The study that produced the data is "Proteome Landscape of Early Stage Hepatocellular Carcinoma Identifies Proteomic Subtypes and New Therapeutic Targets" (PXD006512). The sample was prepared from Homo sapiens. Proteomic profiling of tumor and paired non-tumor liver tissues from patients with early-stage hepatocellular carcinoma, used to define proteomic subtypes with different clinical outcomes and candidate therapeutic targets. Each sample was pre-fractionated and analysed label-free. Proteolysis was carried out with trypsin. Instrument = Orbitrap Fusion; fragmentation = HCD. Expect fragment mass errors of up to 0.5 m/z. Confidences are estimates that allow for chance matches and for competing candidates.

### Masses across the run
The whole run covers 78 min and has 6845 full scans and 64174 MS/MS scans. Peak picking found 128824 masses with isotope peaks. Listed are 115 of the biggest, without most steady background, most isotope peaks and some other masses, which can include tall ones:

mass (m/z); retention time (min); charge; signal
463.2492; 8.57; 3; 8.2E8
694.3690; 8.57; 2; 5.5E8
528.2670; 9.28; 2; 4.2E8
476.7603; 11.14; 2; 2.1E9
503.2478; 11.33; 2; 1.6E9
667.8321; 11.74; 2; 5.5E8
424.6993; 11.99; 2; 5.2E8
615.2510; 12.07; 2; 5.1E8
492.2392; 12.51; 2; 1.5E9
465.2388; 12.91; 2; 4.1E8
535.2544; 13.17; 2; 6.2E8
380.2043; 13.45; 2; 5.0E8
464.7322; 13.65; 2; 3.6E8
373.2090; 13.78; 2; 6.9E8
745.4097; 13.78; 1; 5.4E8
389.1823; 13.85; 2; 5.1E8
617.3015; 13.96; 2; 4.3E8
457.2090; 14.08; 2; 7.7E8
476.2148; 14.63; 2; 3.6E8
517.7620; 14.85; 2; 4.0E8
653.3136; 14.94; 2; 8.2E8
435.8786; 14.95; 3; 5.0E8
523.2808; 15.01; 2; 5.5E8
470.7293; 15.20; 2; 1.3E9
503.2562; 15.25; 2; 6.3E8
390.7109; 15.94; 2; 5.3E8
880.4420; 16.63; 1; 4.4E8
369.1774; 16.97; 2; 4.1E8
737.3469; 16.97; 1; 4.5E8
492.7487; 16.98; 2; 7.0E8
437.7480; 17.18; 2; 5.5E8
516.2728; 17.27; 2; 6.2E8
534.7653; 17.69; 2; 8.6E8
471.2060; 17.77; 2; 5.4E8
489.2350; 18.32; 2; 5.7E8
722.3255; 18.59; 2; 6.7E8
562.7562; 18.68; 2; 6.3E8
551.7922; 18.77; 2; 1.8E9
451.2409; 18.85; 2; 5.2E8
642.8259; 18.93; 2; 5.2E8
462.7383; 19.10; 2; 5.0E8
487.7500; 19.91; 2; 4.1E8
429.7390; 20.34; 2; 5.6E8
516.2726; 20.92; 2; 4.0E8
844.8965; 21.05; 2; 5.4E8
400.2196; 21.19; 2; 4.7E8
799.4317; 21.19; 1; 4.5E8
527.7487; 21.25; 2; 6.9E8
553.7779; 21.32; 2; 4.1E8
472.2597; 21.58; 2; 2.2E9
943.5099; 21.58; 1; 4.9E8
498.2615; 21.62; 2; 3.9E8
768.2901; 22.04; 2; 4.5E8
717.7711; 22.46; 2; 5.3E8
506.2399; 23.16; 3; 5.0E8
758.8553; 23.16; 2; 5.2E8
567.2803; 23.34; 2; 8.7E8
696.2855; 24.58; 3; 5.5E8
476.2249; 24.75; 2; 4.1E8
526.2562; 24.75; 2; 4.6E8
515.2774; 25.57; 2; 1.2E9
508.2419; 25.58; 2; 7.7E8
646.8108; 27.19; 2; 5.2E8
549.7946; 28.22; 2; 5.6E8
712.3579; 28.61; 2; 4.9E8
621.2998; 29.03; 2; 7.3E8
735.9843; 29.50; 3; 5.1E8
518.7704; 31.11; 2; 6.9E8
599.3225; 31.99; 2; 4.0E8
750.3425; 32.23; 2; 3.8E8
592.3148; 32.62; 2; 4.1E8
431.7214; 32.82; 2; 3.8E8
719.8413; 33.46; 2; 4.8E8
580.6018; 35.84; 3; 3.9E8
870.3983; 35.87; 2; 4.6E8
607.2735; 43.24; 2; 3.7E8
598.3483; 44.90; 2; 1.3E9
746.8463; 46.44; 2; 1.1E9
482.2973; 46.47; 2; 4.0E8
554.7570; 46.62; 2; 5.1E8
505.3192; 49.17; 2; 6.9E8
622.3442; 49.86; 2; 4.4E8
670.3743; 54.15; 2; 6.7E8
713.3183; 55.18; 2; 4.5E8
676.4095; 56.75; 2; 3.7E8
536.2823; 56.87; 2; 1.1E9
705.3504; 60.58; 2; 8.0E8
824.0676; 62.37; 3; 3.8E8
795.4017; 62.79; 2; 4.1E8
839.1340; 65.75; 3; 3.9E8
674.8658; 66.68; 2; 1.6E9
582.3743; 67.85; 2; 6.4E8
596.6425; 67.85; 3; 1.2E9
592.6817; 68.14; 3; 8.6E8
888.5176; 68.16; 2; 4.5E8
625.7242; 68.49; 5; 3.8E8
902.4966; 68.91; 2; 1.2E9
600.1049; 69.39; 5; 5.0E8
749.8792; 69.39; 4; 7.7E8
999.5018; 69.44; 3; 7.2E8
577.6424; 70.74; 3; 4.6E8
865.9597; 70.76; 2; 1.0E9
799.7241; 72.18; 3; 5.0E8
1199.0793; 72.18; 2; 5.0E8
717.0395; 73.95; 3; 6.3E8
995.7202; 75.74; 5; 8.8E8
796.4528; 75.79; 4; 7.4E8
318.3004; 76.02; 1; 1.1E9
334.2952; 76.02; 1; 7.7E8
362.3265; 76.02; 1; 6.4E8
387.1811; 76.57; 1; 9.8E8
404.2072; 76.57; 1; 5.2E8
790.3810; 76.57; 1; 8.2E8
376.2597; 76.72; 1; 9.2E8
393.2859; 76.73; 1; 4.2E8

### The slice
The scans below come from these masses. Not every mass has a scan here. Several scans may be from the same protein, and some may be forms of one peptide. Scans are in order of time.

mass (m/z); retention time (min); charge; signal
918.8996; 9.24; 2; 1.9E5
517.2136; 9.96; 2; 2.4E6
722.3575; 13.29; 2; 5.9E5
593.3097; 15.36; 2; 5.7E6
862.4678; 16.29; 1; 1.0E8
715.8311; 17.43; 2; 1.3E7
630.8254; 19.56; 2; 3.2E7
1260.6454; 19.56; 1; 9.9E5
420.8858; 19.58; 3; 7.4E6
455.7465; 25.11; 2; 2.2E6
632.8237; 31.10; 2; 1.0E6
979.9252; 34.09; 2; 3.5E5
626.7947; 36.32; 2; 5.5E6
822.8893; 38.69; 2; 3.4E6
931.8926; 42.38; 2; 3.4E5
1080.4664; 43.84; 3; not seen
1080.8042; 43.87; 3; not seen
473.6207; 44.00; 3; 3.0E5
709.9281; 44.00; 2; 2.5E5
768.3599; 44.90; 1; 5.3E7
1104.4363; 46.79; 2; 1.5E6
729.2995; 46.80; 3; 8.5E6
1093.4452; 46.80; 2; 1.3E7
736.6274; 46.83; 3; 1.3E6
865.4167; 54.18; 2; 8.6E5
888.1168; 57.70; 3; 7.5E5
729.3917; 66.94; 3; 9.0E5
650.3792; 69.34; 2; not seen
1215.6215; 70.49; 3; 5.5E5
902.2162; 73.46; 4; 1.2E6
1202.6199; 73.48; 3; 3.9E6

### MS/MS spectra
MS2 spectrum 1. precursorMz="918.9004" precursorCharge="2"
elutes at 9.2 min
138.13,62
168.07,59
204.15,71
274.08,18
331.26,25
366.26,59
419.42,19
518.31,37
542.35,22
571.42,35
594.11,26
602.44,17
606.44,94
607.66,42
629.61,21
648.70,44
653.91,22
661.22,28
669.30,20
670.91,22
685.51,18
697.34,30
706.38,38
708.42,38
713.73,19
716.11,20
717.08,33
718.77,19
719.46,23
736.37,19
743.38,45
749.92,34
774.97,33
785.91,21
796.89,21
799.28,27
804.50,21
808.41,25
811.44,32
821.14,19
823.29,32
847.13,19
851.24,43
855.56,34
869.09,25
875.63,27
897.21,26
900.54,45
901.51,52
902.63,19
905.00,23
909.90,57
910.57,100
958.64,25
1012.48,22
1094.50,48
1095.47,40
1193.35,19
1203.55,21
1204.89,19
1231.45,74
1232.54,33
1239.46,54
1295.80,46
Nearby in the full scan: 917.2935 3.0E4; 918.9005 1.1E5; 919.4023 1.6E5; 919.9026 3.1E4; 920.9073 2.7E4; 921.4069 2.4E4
Explained peaks: 606.44 (y5); 1231.45 (b10); 909.90 (precursor-H2O^2); 1094.50 (b9); 1295.80 (y10); 743.38 (y6); 648.70 (y10^2); 851.24 (b7); 1095.47 (b9+i); 1232.54 (b10+i); 717.08 (y11^2); 542.35 (b5); 1203.55 (a10); 736.37 (b6)
Rank 1: TDTSHH(cam)DQDHPTFNK (very low, 30%); or something unlisted (moderate, 70%)
Source protein: Alpha-1-antitrypsin (SERPINA1, P01009), if the peptide is right

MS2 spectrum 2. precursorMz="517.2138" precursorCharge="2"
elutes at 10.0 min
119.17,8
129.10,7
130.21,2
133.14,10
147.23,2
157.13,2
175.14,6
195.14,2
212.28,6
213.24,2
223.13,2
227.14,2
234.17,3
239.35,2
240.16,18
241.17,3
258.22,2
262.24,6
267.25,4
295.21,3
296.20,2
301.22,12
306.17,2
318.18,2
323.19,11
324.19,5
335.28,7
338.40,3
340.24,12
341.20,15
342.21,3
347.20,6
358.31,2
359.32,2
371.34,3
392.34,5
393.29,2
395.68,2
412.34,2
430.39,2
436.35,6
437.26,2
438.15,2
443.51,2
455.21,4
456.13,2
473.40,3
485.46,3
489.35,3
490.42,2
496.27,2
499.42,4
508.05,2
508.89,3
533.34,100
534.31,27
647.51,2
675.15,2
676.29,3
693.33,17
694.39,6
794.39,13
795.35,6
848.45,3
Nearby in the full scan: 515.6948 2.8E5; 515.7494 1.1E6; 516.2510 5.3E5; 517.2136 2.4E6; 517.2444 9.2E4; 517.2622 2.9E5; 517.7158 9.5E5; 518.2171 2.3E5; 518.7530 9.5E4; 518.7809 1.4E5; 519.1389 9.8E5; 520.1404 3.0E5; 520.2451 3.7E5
Explained peaks: 533.34 (y4); 534.31 (y4+i); 240.16 (b2); 693.33 (y5); 341.20 (b3); 794.39 (y6); 323.19 (b3-H2O); 335.28 (y2); 347.20 (y5^2); 694.39 (y5+i); 175.14 (y1); 436.35 (y3); 795.35 (y6+i); 267.25 (y4^2); 676.29 (y5-NH3); 437.26 (y3+i); 223.13 (b2-NH3)
Rank 1: (pyro)-QQTC(cam)PTC(cam)R (very high, 99%)
Source protein: E3 ubiquitin-protein ligase synoviolin (SYVN1, Q86TM6)

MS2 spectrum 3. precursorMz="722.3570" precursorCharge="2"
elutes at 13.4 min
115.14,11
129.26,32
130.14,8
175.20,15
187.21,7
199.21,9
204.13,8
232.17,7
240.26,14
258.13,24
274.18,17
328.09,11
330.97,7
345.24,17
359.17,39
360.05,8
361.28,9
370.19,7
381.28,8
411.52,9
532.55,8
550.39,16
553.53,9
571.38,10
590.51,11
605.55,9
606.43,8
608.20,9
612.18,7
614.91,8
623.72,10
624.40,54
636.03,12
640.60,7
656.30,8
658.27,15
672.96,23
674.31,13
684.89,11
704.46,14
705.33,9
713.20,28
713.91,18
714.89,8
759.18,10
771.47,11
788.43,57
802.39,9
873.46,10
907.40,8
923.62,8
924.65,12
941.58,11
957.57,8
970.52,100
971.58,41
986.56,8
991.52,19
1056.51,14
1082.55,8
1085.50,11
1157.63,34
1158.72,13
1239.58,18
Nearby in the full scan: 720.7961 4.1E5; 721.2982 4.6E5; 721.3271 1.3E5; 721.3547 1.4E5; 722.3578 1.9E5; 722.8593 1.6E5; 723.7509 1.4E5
Explained peaks: 970.52 (y9); 624.40 (b6-H2O); 971.58 (y9+i); 359.17 (y3); 713.20 (precursor-H2O^2); 175.20 (y1); 674.31 (y6); 1085.50 (b10); 328.09 (b3-H2O); 571.38 (b5); 873.46 (y8); 802.39 (y7); 199.21 (b2-H2O); 360.05 (y3+i); 656.30 (y6-H2O)
Rank 1: ESEKPAQSLDPSR (very high, 99%)
Source protein: Protein phosphatase 1 regulatory subunit 12C (PPP1R12C, Q9BZL4)

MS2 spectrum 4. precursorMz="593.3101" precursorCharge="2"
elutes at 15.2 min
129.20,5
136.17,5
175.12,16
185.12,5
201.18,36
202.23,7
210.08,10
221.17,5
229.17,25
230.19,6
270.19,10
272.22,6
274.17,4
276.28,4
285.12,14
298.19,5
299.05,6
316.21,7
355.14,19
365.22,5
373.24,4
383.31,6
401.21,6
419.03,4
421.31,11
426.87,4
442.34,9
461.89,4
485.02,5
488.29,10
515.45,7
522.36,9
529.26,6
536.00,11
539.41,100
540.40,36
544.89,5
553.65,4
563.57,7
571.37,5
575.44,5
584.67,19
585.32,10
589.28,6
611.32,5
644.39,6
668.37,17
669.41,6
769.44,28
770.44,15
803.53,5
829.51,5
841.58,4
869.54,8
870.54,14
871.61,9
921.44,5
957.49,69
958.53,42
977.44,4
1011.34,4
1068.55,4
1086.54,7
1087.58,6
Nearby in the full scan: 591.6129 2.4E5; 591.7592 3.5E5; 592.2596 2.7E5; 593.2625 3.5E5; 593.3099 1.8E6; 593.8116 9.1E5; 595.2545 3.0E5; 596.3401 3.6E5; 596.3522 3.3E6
Explained peaks: 539.41 (y5); 957.49 (y9); 958.53 (y9+i); 540.40 (y5+i); 201.18 (a2); 769.44 (y7); 229.17 (b2); 584.67 (precursor-H2O^2); 668.37 (y6); 175.12 (y1); 770.44 (y7+i); 870.54 (y8); 270.19 (y5^2); 522.36 (y5-NH3); 871.61 (y8+i); 442.34 (y4); 1086.54 (y10); 316.21 (b3); 1087.58 (y10+i); 669.41 (y6+i); 298.19 (b3-H2O); 274.17 (y2); 1068.55 (y10-H2O)
Rank 1: VESTTEPPAVR (very high, 99%)
Source protein: Protein transport protein Sec24C (SEC24C, P53992)

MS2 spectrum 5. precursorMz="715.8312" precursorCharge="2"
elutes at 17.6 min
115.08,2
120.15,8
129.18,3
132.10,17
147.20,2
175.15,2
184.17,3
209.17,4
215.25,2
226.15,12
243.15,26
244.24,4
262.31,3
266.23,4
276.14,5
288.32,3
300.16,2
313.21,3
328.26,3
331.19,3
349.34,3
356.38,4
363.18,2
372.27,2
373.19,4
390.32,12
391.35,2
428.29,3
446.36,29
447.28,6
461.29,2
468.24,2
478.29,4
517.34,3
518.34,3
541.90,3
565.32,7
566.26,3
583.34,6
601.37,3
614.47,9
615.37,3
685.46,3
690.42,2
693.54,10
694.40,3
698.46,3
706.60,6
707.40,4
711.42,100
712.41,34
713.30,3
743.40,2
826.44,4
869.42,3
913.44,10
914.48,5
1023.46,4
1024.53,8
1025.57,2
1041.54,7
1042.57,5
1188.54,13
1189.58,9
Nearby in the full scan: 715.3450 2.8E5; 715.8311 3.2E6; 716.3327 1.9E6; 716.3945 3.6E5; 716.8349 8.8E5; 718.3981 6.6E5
Explained peaks: 711.42 (y7); 712.41 (y7+i); 446.36 (y4); 243.15 (b2); 1188.54 (y11); 390.32 (b3); 226.15 (b2-NH3); 913.44 (y9); 693.54 (y7-H2O); 614.47 (y6); 1189.58 (y11+i); 120.15 (Imm-F); 1024.53 (y10-NH3); 1041.54 (y10); 447.28 (y4+i); 1042.57 (y10+i); 914.48 (b8); 826.44 (y8); 373.19 (b3-NH3); 1023.46 (y10-H2O); 517.34 (y5); 129.18 (y1-H2O); 428.29 (y4-H2O); 262.31 (y2); 349.34 (y3); 331.19 (y3-H2O); 615.37 (y6+i); 1025.57 (y10-NH3+i); 372.27 (b3-H2O); 215.25 (a2); 147.20 (y1); 391.35 (b3+i)
Rank 1: NQFQSDPPAPSDK (very high, 99%)
Source protein: Heme-binding protein 1 (HEBP1, Q9NRV9)

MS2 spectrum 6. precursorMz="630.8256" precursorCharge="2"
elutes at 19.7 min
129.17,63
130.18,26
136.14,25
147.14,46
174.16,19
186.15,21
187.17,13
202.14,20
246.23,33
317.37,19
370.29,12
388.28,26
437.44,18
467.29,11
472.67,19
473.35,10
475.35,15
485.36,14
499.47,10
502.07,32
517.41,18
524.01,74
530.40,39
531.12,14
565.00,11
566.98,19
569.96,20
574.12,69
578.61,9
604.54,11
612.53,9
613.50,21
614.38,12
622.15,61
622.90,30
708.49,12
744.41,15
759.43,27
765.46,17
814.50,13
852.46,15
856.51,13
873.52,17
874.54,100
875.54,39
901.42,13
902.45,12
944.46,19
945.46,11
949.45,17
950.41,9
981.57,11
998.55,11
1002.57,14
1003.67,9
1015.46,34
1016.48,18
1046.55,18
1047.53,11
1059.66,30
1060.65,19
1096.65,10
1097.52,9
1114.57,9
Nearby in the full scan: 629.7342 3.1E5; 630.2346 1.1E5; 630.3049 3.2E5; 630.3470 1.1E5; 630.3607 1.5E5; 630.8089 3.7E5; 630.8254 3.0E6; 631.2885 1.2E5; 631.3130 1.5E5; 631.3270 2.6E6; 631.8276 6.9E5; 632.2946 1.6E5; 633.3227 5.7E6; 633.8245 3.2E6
Explained peaks: 874.54 (y8); 574.12 (y11^2); 129.17 (y1-H2O); 622.15 (precursor-H2O^2); 147.14 (y1); 875.54 (y8+i); 530.40 (y10^2); 1015.46 (b10); 246.23 (y2); 502.07 (y9^2 or b5); 1059.66 (y10); 759.43 (y7); 388.28 (y4); 202.14 (b2); 174.16 (a2); 317.37 (y3); 1060.65 (y10+i); 944.46 (b9); 1016.48 (b10+i); 517.41 (y5); 873.52 (b8); 744.41 (b7); 1002.57 (y9); 370.29 (y4-H2O or b4-NH3); 945.46 (b9+i); 998.55 (b10-NH3); 1096.65 (b11-H2O); 1003.67 (y9+i); 1114.57 (b11)
Rank 1: NSGKDEIEAAVK (very high, 99%)
Source protein: 2-aminomuconic semialdehyde dehydrogenase (ALDH8A1, Q9H2A2)

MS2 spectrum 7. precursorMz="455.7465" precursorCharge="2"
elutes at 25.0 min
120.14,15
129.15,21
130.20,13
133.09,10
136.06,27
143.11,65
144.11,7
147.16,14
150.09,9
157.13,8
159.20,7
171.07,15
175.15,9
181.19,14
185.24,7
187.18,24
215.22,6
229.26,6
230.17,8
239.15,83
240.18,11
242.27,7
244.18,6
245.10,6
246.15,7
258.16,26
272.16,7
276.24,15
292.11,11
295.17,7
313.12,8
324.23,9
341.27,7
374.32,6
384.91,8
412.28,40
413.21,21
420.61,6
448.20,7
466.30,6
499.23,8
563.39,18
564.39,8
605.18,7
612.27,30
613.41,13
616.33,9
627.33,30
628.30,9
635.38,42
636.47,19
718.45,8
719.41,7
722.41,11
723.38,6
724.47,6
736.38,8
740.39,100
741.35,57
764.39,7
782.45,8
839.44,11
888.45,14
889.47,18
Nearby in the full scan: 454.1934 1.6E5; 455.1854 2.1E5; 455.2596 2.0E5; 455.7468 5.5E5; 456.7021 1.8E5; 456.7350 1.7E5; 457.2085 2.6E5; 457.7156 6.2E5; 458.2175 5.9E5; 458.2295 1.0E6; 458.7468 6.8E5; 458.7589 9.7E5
Explained peaks: 740.39 (y6); 143.11 (a2); 741.35 (y6+i); 635.38 (b6); 627.33 (y5); 258.16 (y2-H2O); 129.15 (y1-H2O); 413.21 (y3); 636.47 (b6+i); 171.07 (b2); 276.24 (y2); 147.16 (y1); 722.41 (y6-H2O); 839.44 (y7); 628.30 (y5+i); 736.38 (a7); 764.39 (b7)
Rank 1: AVLTIDEK plus a sodium ion in place of a proton (+21.982 Da), site not determined (high, 90%)
Source protein: Alpha-1-antitrypsin (SERPINA1, P01009) (or a close relative)

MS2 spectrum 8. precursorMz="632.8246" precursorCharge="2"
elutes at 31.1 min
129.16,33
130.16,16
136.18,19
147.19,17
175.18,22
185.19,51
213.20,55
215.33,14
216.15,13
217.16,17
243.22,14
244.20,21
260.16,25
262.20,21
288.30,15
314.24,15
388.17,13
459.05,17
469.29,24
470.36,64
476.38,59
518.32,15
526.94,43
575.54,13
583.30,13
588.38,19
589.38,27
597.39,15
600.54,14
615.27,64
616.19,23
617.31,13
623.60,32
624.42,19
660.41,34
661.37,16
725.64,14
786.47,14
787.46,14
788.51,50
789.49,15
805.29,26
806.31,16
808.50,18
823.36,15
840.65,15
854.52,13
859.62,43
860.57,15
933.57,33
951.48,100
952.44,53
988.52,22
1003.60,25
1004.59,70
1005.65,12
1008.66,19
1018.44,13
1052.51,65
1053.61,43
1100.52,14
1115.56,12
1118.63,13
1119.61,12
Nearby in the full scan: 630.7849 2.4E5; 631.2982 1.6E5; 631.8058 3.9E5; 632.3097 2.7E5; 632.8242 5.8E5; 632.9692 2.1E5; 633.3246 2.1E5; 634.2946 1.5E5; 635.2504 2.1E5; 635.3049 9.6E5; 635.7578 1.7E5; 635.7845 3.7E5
Explained peaks: 951.48 (y8); 1052.51 (y9); 476.38 (y8^2); 213.20 (b2); 952.44 (y8+i); 185.19 (a2); 526.94 (y9^2); 1053.61 (y9+i); 129.16 (y1-H2O); 623.60 (precursor-H2O^2); 1003.60 (b9); 244.20 (y2-H2O); 262.20 (y2); 147.19 (y1); 314.24 (b3); 1100.52 (b10-H2O); 854.52 (y7); 583.30 (y10^2); 1118.63 (b10)
Rank 1: VLTPEEQLADK with a sodium ion in place of a proton (+21.982 Da) (unlocalised) (high, 90%)
Source protein: Eukaryotic translation initiation factor 3 subunit J (EIF3J, O75822)

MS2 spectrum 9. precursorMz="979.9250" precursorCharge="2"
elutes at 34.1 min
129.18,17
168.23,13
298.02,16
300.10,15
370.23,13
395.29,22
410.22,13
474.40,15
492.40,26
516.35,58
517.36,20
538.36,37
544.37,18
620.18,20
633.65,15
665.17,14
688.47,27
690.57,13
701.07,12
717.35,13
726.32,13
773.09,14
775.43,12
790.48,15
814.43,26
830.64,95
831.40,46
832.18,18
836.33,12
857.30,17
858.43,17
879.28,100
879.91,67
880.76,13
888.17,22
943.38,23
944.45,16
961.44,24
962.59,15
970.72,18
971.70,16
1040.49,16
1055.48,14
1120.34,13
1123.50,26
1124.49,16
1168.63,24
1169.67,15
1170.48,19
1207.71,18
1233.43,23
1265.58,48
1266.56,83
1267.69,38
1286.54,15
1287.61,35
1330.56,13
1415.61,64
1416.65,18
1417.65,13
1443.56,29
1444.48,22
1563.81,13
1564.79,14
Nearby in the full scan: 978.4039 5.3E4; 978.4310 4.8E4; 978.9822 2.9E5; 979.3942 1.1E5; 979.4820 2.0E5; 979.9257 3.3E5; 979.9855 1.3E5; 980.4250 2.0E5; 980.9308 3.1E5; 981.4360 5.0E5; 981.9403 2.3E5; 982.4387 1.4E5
Explained peaks: 830.64 (y14^2); 1415.61 (y12); 516.35 (y5); 1443.56 (b12); 1168.63 (y10); 1233.43 (b10); 1444.48 (b12+i); 517.36 (y5+i); 1416.65 (y12+i); 544.37 (b5); 1040.49 (y9); 300.10 (b3); 1169.67 (y10+i); 726.32 (y7); 1330.56 (b11)
Rank 1: AIDEDC(cam)SQYEPIPGSQK, carrying a sodium ion in place of a proton (+21.982 Da) at an undetermined site (high, 90%)
Source protein: Complement component C8 alpha chain (C8A, P07357)

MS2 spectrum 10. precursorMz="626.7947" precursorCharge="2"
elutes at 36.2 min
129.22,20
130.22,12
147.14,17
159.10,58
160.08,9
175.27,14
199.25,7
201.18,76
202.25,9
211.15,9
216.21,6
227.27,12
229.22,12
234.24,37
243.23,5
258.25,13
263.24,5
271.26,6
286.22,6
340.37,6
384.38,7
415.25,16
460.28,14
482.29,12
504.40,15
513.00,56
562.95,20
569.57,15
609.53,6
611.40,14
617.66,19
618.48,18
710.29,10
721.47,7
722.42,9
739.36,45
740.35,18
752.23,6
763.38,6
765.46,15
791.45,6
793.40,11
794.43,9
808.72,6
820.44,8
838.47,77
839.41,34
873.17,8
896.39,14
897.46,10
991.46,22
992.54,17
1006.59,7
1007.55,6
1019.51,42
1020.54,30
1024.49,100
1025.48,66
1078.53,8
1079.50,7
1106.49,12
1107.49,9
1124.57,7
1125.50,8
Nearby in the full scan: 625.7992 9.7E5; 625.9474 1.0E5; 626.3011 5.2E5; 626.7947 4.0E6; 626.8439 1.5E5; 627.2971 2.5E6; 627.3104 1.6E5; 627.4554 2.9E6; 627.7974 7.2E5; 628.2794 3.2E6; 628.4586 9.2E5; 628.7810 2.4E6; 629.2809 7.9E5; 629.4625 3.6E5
Explained peaks: 1024.49 (y8); 838.47 (y7); 201.18 (a2); 1025.48 (y8+i); 159.10 (Imm-W); 513.00 (y8^2); 739.36 (y6); 1019.51 (b8); 234.24 (y2); 839.41 (y7+i); 1020.54 (b8+i); 991.46 (a8); 129.22 (y1-H2O); 617.66 (precursor-H2O^2); 740.35 (y6+i); 147.14 (y1); 415.25 (b3); 569.57 (y9^2); 611.40 (y5); 1106.49 (b9); 482.29 (y4); 229.22 (b2); 1107.49 (b9+i); 722.42 (y6-NH3); 211.15 (b2-H2O); 820.44 (y7-H2O); 1078.53 (a9); 721.47 (y6-H2O); 1006.59 (y8-H2O); 216.21 (y2-H2O)
Rank 1: DIWVQEPESK with a sodium ion in place of a proton (+21.982 Da); the site is not settled (high, 90%)
Source protein: Amine oxidase [flavin-containing] A (MAOA, P21397)

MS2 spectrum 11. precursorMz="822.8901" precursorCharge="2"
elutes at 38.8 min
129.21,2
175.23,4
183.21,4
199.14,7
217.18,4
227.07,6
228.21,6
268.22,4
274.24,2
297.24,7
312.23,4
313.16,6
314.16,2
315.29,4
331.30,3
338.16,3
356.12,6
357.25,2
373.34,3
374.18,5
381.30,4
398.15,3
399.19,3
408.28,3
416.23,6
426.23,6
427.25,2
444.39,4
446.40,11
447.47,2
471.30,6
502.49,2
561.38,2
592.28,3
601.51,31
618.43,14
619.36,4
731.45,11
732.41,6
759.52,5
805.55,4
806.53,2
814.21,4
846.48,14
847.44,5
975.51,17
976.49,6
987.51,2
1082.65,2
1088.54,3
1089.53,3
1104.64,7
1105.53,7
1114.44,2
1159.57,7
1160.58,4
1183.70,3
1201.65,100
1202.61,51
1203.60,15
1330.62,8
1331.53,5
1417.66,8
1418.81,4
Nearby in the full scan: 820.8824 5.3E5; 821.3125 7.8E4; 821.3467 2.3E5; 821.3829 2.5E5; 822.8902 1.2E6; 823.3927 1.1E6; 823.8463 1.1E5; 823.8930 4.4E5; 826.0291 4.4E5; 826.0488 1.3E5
Explained peaks: 1201.65 (y11); 1202.61 (y11+i); 601.51 (y11^2); 975.51 (y9); 618.43 (y6); 846.48 (y8); 446.40 (y4); 731.45 (y7); 1330.62 (y12); 1417.66 (y13); 1104.64 (y10); 297.24 (b4-H2O); 426.23 (b5-H2O); 732.41 (y7+i); 976.49 (y9+i); 228.21 (b3); 416.23 (a5); 1331.53 (y12+i); 847.44 (y8+i); 315.29 (b4); 444.39 (b5); 1418.81 (y13+i); 175.23 (y1); 619.36 (y6+i); 1183.70 (y11-H2O); 561.38 (y5); 447.47 (y4+i); 274.24 (y2)
Rank 1: GGLSEPEEDIGDTAVR (very high, 99%)
Source protein: Nucleoside diphosphate-linked moiety X motif 6 (NUDT6, P53370)

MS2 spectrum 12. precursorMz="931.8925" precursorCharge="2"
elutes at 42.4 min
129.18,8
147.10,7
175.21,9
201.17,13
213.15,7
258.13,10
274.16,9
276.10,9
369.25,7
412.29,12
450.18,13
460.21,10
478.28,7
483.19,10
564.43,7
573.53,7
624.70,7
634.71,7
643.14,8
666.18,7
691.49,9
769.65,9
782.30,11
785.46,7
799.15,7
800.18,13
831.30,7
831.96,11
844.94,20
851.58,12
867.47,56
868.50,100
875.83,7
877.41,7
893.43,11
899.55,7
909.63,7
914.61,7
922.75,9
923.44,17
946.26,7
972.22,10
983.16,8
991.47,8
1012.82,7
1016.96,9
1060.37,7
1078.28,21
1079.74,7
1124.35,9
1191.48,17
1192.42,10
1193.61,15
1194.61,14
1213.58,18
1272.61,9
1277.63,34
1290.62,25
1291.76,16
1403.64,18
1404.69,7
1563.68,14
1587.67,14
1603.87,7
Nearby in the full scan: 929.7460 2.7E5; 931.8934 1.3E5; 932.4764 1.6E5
Explained peaks: 867.47 (y15^2); 1290.62 (y11); 1078.28 (y9); 1403.64 (y12); 1191.48 (y10); 1291.76 (y11+i); 1563.68 (y13); 1587.67 (b14); 201.17 (b2); 831.96 (y14^2); 782.30 (y13^2); 1192.42 (y10+i); 460.21 (b4); 258.13 (y2-H2O); 922.75 (precursor-H2O^2); 276.10 (y2); 1272.61 (y11-H2O); 129.18 (y1-H2O); 991.47 (y8); 785.46 (b7); 147.10 (y1); 478.28 (y4); 1060.37 (y9-H2O); 1404.69 (y12+i)
Rank 1: EAVC(cam)IVLSDDTC(cam)SDEK, carrying a sodium ion in place of a proton (+21.982 Da) at an undetermined site (high, 90%)
Source protein: Transitional endoplasmic reticulum ATPase (VCP, P55072)

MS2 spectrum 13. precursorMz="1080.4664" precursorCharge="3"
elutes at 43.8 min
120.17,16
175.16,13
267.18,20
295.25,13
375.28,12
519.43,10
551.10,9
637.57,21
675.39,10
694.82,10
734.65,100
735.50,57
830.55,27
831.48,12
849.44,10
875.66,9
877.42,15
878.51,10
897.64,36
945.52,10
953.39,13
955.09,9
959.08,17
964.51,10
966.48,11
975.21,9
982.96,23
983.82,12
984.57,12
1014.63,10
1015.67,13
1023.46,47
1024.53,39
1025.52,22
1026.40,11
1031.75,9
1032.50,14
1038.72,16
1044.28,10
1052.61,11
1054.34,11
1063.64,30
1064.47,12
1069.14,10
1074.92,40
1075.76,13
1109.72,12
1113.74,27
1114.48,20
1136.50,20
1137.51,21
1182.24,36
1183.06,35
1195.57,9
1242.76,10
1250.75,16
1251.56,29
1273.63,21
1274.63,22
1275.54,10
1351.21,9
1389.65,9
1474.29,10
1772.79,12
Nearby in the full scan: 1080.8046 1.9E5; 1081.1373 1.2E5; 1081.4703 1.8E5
Explained peaks: 1023.46 (y8); 1074.92 (precursor-H2O^3); 1024.53 (y8+i); 1182.24 (y19^2); 1113.74 (y18^2); 1137.51 (b20^2); 1273.63 (y10); 1136.50 (y9); 267.18 (a2); 959.08 (y24^3); 120.17 (Imm-F); 1250.75 (y20^2); 877.42 (b8); 175.16 (y1); 295.25 (b2); 375.28 (y3); 966.48 (y7); 1052.61 (b18^2); 849.44 (a8); 1014.63 (b9); 878.51 (b8+i); 694.82 (y11^2); 675.39 (y5); 955.09 (y15^2); 1031.75 (y26^3)
Rank 1: FFASSSLHHTSEC(cam)TQMDHLGC(cam)MHYTVR (very high, 99%)
Source protein: 2-aminomuconic semialdehyde dehydrogenase (ALDH8A1, Q9H2A2)

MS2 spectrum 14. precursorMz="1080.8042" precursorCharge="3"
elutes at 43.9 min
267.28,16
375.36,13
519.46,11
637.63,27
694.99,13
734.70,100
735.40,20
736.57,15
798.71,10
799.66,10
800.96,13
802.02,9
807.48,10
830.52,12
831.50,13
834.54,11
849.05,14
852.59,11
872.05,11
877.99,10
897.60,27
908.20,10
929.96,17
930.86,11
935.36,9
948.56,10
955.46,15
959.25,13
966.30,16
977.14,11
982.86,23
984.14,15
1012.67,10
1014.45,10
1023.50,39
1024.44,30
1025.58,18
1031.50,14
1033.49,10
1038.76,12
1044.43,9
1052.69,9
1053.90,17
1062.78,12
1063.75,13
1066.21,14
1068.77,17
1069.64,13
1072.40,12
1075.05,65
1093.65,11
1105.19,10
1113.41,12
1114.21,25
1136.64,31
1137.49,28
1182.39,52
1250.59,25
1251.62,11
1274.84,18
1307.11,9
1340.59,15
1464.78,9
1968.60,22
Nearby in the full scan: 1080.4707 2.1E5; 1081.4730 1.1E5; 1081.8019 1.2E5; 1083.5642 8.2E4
Explained peaks: 1182.39 (y19^2); 1023.50 (y8); 1136.64 (y9); 1024.44 (y8+i); 1250.59 (y20^2); 929.96 (y23^3); 267.28 (a2); 966.30 (y7); 984.14 (b17^2); 1031.50 (y26^3); 694.99 (y11^2); 375.36 (y3); 1062.78 (y17^2); 1113.41 (y18^2); 872.05 (y21^3); 1014.45 (b9); 1052.69 (b18^2); 1307.11 (y21^2)
Rank 1: FFASSSLHHTSEC(cam)TQMDHLGC(cam)MHYTVR picked at isotope +1 (high, 90%)
Source protein: 2-aminomuconic semialdehyde dehydrogenase (ALDH8A1, Q9H2A2)

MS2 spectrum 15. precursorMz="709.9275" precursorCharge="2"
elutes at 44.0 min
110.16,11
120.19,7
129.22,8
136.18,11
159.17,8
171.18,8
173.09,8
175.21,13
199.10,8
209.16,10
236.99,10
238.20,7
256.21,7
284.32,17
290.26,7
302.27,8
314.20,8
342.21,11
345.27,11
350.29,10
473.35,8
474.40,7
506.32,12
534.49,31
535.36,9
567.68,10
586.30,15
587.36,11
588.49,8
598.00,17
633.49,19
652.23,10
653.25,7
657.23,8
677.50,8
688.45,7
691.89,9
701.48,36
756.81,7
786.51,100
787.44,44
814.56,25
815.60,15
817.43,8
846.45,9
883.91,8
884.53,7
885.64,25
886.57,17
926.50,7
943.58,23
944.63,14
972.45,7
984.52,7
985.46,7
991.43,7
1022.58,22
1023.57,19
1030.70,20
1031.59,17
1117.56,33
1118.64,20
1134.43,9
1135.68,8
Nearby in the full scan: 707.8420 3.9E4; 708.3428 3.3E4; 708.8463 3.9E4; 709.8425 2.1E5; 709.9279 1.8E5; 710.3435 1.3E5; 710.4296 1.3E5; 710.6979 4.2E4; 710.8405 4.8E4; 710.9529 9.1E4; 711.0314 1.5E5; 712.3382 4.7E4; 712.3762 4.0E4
Explained peaks: 786.51 (y8); 787.44 (y8+i); 534.49 (b5); 885.64 (y9); 1022.58 (y10); 1030.70 (a11); 633.49 (b6); 284.32 (b3); 886.57 (y9+i); 175.21 (y1); 345.27 (y7^2); 110.16 (Imm-H); 535.36 (b5+i); 171.18 (b2); 256.21 (a3)
Rank 1: VALLHVPAGTVVSR (very high, 99%)
Source protein: Patatin-like phospholipase domain-containing protein 7 (PNPLA7, Q6ZV29)

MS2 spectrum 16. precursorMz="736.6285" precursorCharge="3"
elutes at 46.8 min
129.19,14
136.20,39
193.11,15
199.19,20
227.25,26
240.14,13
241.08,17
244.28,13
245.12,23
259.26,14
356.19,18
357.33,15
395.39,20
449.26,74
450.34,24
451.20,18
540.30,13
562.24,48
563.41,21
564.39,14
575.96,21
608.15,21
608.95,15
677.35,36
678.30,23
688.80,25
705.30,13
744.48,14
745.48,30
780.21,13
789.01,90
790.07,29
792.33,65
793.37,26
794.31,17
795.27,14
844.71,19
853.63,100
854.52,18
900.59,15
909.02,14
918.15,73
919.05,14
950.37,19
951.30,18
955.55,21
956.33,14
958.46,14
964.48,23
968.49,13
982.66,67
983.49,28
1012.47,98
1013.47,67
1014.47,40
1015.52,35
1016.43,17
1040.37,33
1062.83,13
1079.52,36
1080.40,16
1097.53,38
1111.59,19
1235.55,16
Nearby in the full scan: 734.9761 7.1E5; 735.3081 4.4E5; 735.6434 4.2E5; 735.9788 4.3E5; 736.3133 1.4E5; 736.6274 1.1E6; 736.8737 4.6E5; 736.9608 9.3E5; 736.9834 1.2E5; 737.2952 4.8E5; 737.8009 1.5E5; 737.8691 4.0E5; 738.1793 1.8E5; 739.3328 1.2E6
Explained peaks: 853.63 (y15^2); 1012.47 (y9); 789.01 (y14^2); 449.26 (y4); 918.15 (y16^2); 1013.47 (y9+i); 982.66 (y17^2); 792.33 (y7); 562.24 (y5); 136.20 (Imm-Y); 1097.53 (b9); 677.35 (y6); 1040.37 (y18^2); 745.48 (y13^2); 793.37 (y7+i); 688.80 (y12^2); 450.34 (y4+i); 245.12 (b2); 955.55 (y8); 563.41 (y5+i); 1111.59 (y10); 356.19 (b3-H2O); 1235.55 (b11-H2O); 909.02 (b16^2 or y16-H2O^2); 540.30 (b9-H2O^2)
Rank 1: EDEEESLNEVGYDDIGGC(cam)R + a sodium ion in place of a proton (+21.982 Da) (site open) (high, 90%)
Source protein: Transitional endoplasmic reticulum ATPase (VCP, P55072)

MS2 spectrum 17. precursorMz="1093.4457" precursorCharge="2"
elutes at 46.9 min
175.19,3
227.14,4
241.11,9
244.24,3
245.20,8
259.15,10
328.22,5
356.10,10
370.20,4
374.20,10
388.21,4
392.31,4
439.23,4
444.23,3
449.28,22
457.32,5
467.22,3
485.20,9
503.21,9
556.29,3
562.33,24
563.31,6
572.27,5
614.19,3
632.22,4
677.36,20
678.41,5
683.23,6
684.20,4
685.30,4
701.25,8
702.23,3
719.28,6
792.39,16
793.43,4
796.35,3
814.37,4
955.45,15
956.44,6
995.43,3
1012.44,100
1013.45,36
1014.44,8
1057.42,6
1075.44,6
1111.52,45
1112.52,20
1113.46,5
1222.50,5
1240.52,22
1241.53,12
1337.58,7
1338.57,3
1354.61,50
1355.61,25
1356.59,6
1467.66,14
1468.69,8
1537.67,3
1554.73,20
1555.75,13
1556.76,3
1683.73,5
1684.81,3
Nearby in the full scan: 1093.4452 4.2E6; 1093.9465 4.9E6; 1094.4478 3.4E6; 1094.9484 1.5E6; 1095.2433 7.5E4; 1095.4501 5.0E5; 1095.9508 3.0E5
Relative to scan 16, this peptide measures about 21.99 Da lighter. The peaks in common include scan 16's b2, y4, y5, y6, y7, y8, y9 and y10. Moved by the same mass: that scan's b9 to 1075.44.
Explained peaks: 1012.44 (y9); 1354.61 (y12); 1111.52 (y10); 1013.45 (y9+i); 1355.61 (y12+i); 562.33 (y5); 449.28 (y4); 1240.52 (y11); 1554.73 (y14); 677.36 (y6); 1112.52 (y10+i); 792.39 (y7); 955.45 (y8); 1467.66 (y13); 1555.75 (y14+i); 1241.53 (y11+i); 374.20 (b3); 356.10 (b3-H2O); 485.20 (b4-H2O); 503.21 (b4); 701.25 (b6-H2O); 1468.69 (y13+i); 245.20 (b2); 1337.58 (y12-NH3); 956.44 (y8+i); 1057.42 (b9-H2O); 719.28 (b6); 1075.44 (b9); 563.31 (y5+i); 678.41 (y6+i); 1683.73 (y15); 1222.50 (y11-H2O); 227.14 (b2-H2O); 793.43 (y7+i); 632.22 (b5); 392.31 (y3); 814.37 (b7-H2O); 1537.67 (y14-NH3); 995.43 (y9-NH3); 614.19 (b5-H2O); 556.29 (y10^2); 1684.81 (y15+i); 175.19 (y1); 1338.57 (y12-NH3+i)
Rank 1: EDEEESLNEVGYDDIGGC(cam)R (very high, 99%)
Source protein: Transitional endoplasmic reticulum ATPase (VCP, P55072)

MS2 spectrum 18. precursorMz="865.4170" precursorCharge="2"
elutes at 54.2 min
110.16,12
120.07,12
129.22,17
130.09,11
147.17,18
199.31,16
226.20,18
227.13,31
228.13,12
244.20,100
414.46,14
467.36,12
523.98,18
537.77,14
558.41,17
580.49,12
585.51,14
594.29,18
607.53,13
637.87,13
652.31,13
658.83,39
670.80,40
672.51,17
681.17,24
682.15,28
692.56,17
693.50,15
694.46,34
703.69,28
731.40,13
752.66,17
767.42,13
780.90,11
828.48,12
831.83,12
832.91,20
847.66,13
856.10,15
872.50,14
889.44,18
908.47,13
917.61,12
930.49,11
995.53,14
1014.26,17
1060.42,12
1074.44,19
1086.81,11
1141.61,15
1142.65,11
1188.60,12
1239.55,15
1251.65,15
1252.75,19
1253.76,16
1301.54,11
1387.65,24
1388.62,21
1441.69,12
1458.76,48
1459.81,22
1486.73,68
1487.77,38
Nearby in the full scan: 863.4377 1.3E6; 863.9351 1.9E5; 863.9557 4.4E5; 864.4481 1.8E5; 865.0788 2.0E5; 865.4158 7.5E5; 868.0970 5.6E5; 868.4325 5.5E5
Explained peaks: 244.20 (y2); 1486.73 (b15); 1458.76 (a15); 1487.77 (b15+i); 227.13 (y2-NH3); 1387.65 (b14); 1388.62 (b14+i); 1074.44 (b11); 226.20 (y2-H2O); 147.17 (y1); 129.22 (y1-H2O); 414.46 (y4); 652.31 (b7-H2O)
Rank 1: EGEEAGPGDPLLEAVPK plus a sodium ion in place of a proton (+21.982 Da), site not determined (low, 40%); or something unlisted (low, 60%)
Source protein: Hsp90 co-chaperone Cdc37 (CDC37, Q16543), if the peptide is right

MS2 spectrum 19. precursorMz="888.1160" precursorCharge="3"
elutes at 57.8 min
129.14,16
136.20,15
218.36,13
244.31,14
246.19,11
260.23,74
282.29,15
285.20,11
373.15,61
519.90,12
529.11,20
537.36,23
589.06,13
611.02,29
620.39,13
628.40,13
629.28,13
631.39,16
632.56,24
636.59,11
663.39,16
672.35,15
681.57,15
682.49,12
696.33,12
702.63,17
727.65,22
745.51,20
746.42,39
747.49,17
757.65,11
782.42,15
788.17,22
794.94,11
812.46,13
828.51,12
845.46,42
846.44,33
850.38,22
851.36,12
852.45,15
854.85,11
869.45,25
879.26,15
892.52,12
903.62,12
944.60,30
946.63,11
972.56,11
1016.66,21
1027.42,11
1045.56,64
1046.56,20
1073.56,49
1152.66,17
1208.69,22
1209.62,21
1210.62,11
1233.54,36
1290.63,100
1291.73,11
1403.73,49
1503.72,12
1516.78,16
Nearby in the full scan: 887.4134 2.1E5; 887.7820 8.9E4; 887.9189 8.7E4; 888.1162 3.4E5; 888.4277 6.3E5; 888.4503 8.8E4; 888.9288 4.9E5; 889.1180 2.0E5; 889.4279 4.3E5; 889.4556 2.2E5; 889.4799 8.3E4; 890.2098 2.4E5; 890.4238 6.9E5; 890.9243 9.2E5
Explained peaks: 1045.56 (y10); 373.15 (b6^2); 1073.56 (b10-H2O); 845.46 (y8); 746.42 (y7); 944.60 (y9); 727.65 (b13^2); 1208.69 (y11); 1209.62 (y11+i); 1046.56 (y10+i); 745.51 (b6); 747.49 (y7+i); 663.39 (b12^2); 631.39 (y6); 129.14 (y1-H2O); 136.20 (Imm-Y); 903.62 (b8); 828.51 (y8-NH3); 972.56 (b9-H2O)
Rank 1: PIHHFLGTSTFSQYTVVDENAVAK picked at isotope +1 (high, 90%)
Source protein: All-trans-retinol dehydrogenase [NAD(+)] ADH1B (ADH1B, P00325)

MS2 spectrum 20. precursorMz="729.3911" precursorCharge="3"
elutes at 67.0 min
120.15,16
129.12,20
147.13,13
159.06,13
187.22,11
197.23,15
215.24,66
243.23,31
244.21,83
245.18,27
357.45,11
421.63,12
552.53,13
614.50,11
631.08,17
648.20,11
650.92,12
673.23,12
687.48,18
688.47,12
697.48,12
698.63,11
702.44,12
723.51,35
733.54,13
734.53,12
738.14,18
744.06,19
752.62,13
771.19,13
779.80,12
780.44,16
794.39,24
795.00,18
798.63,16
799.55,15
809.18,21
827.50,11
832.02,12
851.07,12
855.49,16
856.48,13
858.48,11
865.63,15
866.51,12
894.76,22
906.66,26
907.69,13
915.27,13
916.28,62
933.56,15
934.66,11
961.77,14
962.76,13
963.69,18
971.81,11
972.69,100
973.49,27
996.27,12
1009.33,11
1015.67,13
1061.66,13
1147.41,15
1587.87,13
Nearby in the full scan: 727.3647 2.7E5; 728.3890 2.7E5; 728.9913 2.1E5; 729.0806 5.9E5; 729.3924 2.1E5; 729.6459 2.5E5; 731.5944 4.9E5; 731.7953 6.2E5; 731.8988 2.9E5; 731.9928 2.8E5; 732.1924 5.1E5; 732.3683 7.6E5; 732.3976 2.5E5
Explained peaks: 972.69 (y16^2); 723.51 (precursor-H2O^3); 243.23 (b4^2); 906.66 (b15^2); 794.39 (y13^2); 894.76 (y15^2); 129.12 (y1-H2O); 855.49 (b7); 1587.87 (y13); 733.54 (y6); 147.13 (y1); 832.02 (b14-H2O^2); 827.50 (a7)
Rank 1: KIRSNQQLEQDLNIMDIK (moderate, 70%); or something unlisted (very low, 30%)
Source protein: Ras GTPase-activating-like protein IQGAP3 (IQGAP3, Q86VI3), if the peptide is right

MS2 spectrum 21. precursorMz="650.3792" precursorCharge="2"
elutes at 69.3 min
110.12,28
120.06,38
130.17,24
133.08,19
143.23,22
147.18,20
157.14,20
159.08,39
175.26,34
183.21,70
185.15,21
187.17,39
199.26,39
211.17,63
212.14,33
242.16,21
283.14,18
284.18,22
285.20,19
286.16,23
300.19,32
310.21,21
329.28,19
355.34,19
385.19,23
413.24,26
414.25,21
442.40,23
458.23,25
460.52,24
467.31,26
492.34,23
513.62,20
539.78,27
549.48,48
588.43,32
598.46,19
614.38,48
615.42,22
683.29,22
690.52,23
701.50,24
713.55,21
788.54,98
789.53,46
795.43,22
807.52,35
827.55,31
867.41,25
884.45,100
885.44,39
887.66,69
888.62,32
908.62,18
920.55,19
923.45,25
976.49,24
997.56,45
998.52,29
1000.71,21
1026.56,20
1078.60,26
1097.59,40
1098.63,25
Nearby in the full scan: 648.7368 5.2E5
Explained peaks: 788.54 (y8); 887.66 (y9); 549.48 (y11^2); 789.53 (y8+i); 1097.59 (y11); 175.26 (a2); 588.43 (y6); 300.19 (b3); 888.62 (y9+i); 413.24 (b4); 1098.63 (y11+i); 701.50 (y7); 130.17 (y1-NH3); 385.19 (a4); 442.40 (y4-H2O); 1000.71 (y10); 185.15 (b2-H2O); 147.18 (y1); 329.28 (y3-H2O)
Rank 1: SDPLVSIGALISK (very high, 99%)
Source protein: 2-aminomuconic semialdehyde dehydrogenase (ALDH8A1, Q9H2A2)

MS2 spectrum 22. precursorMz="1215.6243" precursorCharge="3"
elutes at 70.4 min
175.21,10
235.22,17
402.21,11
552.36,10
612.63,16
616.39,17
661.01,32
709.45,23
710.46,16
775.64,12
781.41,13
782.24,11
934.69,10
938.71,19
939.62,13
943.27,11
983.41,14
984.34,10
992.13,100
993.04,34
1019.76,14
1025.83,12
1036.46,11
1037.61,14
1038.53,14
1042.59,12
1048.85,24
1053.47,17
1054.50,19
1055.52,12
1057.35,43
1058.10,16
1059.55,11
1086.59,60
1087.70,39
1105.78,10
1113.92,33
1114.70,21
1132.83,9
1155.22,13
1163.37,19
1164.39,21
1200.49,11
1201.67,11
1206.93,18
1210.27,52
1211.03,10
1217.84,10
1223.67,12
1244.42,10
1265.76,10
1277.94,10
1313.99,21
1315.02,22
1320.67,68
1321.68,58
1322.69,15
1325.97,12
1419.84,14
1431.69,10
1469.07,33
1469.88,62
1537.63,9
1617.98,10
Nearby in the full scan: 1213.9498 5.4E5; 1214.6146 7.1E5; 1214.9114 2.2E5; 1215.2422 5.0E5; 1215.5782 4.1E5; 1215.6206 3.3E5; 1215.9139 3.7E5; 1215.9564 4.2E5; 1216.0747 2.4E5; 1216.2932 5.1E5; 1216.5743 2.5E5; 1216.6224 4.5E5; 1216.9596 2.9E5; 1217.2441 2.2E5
Explained peaks: nothing assigned
Rank 1: unassigned

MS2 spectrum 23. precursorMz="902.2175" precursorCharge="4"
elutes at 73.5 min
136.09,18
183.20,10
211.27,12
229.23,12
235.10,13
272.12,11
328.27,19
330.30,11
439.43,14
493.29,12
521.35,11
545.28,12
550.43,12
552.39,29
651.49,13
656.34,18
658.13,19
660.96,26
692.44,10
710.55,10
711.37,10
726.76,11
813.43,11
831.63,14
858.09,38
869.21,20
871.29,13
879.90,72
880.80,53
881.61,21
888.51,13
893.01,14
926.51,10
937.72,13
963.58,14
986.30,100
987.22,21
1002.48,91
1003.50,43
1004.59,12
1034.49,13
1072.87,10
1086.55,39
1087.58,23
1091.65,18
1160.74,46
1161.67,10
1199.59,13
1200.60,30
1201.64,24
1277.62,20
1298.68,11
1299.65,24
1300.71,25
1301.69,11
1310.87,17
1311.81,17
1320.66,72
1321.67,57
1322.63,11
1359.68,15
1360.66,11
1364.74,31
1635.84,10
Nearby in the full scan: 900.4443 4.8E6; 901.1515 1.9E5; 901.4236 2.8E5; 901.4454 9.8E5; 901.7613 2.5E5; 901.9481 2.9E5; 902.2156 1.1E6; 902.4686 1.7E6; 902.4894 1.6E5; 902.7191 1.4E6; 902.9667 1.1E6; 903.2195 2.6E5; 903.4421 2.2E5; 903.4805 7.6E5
Explained peaks: 986.30 (y18^2); 1002.48 (b9); 1320.66 (y12); 1321.67 (y12+i); 1003.50 (b9+i); 1086.55 (y10); 1364.74 (b24-H2O^2); 660.96 (y12^2); 1087.58 (y10+i); 136.09 (Imm-Y); 1359.68 (b12 or y24^2); 831.63 (y15^2); 888.51 (b8); 937.72 (y17^2); 550.43 (b10^2); 272.12 (b2); 1635.84 (b14); 692.44 (b6); 710.55 (y13^2)
Rank 1: (pyro)-QC(cam)IVAHPVNPPYYIPLVELVPHPETAPTTVDR (high, 90%)
Source protein: Lambda-crystallin homolog (CRYL1, Q9Y2S2)

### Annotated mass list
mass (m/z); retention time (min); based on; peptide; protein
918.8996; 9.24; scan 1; TDTSHH(cam)DQDHPTFNK (only a guess); SERPINA1, if the peptide is right
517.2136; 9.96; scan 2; (pyro)-QQTC(cam)PTC(cam)R; SYVN1
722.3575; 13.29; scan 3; ESEKPAQSLDPSR; PPP1R12C
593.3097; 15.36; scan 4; VESTTEPPAVR; SEC24C
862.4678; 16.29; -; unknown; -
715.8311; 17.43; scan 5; NQFQSDPPAPSDK; HEBP1
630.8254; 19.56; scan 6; NSGKDEIEAAVK; ALDH8A1
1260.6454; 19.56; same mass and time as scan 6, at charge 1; NSGKDEIEAAVK; ALDH8A1
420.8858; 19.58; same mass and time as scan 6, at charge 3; NSGKDEIEAAVK; ALDH8A1
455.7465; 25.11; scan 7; AVLTIDEK, carrying a sodium ion in place of a proton (+21.982 Da) at an undetermined site; SERPINA1 (or a close relative)
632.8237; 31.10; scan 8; VLTPEEQLADK with a sodium ion in place of a proton (+21.982 Da); the site is not settled; EIF3J
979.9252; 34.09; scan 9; AIDEDC(cam)SQYEPIPGSQK with a sodium ion in place of a proton (+21.982 Da) (unlocalised); C8A
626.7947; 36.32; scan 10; DIWVQEPESK with a sodium ion in place of a proton (+21.982 Da) (unlocalised); MAOA
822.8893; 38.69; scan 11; GGLSEPEEDIGDTAVR; NUDT6
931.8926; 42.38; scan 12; EAVC(cam)IVLSDDTC(cam)SDEK with a sodium ion in place of a proton (+21.982 Da) (unlocalised); VCP
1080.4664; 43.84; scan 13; FFASSSLHHTSEC(cam)TQMDHLGC(cam)MHYTVR; ALDH8A1
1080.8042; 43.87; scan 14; FFASSSLHHTSEC(cam)TQMDHLGC(cam)MHYTVR picked at isotope +1; ALDH8A1
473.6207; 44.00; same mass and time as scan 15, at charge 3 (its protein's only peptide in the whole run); VALLHVPAGTVVSR; PNPLA7 (rests on one peptide)
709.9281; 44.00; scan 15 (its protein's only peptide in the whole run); VALLHVPAGTVVSR; PNPLA7 (rests on one peptide)
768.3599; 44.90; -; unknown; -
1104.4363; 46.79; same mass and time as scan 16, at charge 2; EDEEESLNEVGYDDIGGC(cam)R + a sodium ion in place of a proton (+21.982 Da) (site open); VCP
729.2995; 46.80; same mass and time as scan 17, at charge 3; EDEEESLNEVGYDDIGGC(cam)R; VCP
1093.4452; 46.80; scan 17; EDEEESLNEVGYDDIGGC(cam)R; VCP
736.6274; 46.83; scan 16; EDEEESLNEVGYDDIGGC(cam)R and a sodium ion in place of a proton (+21.982 Da), position not fixed by the fragments; VCP
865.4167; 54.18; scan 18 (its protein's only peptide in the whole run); EGEEAGPGDPLLEAVPK with a sodium ion in place of a proton (+21.982 Da); the site is not settled (only a guess); CDC37, if the peptide is right (rests on one peptide)
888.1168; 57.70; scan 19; PIHHFLGTSTFSQYTVVDENAVAK picked at isotope +1; ADH1B
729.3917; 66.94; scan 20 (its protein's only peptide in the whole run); KIRSNQQLEQDLNIMDIK (uncertain); IQGAP3, if the peptide is right (rests on one peptide)
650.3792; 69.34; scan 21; SDPLVSIGALISK; ALDH8A1
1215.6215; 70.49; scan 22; unknown; -
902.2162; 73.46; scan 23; (pyro)-QC(cam)IVAHPVNPPYYIPLVELVPHPETAPTTVDR; CRYL1
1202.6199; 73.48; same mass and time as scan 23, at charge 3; (pyro)-QC(cam)IVAHPVNPPYYIPLVELVPHPETAPTTVDR; CRYL1

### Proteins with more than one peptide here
- Scans 6, 13, 14 and 21: 3 peptides of 2-aminomuconic semialdehyde dehydrogenase (ALDH8A1, Q9H2A2). These scans cover residues 41-52, 116-142 and 320-332 of its 487 residues.
- Scans 12, 16 and 17: 2 peptides of Transitional endoplasmic reticulum ATPase (VCP, P55072). These scans cover residues 66-81 and 192-210 of its 806 residues.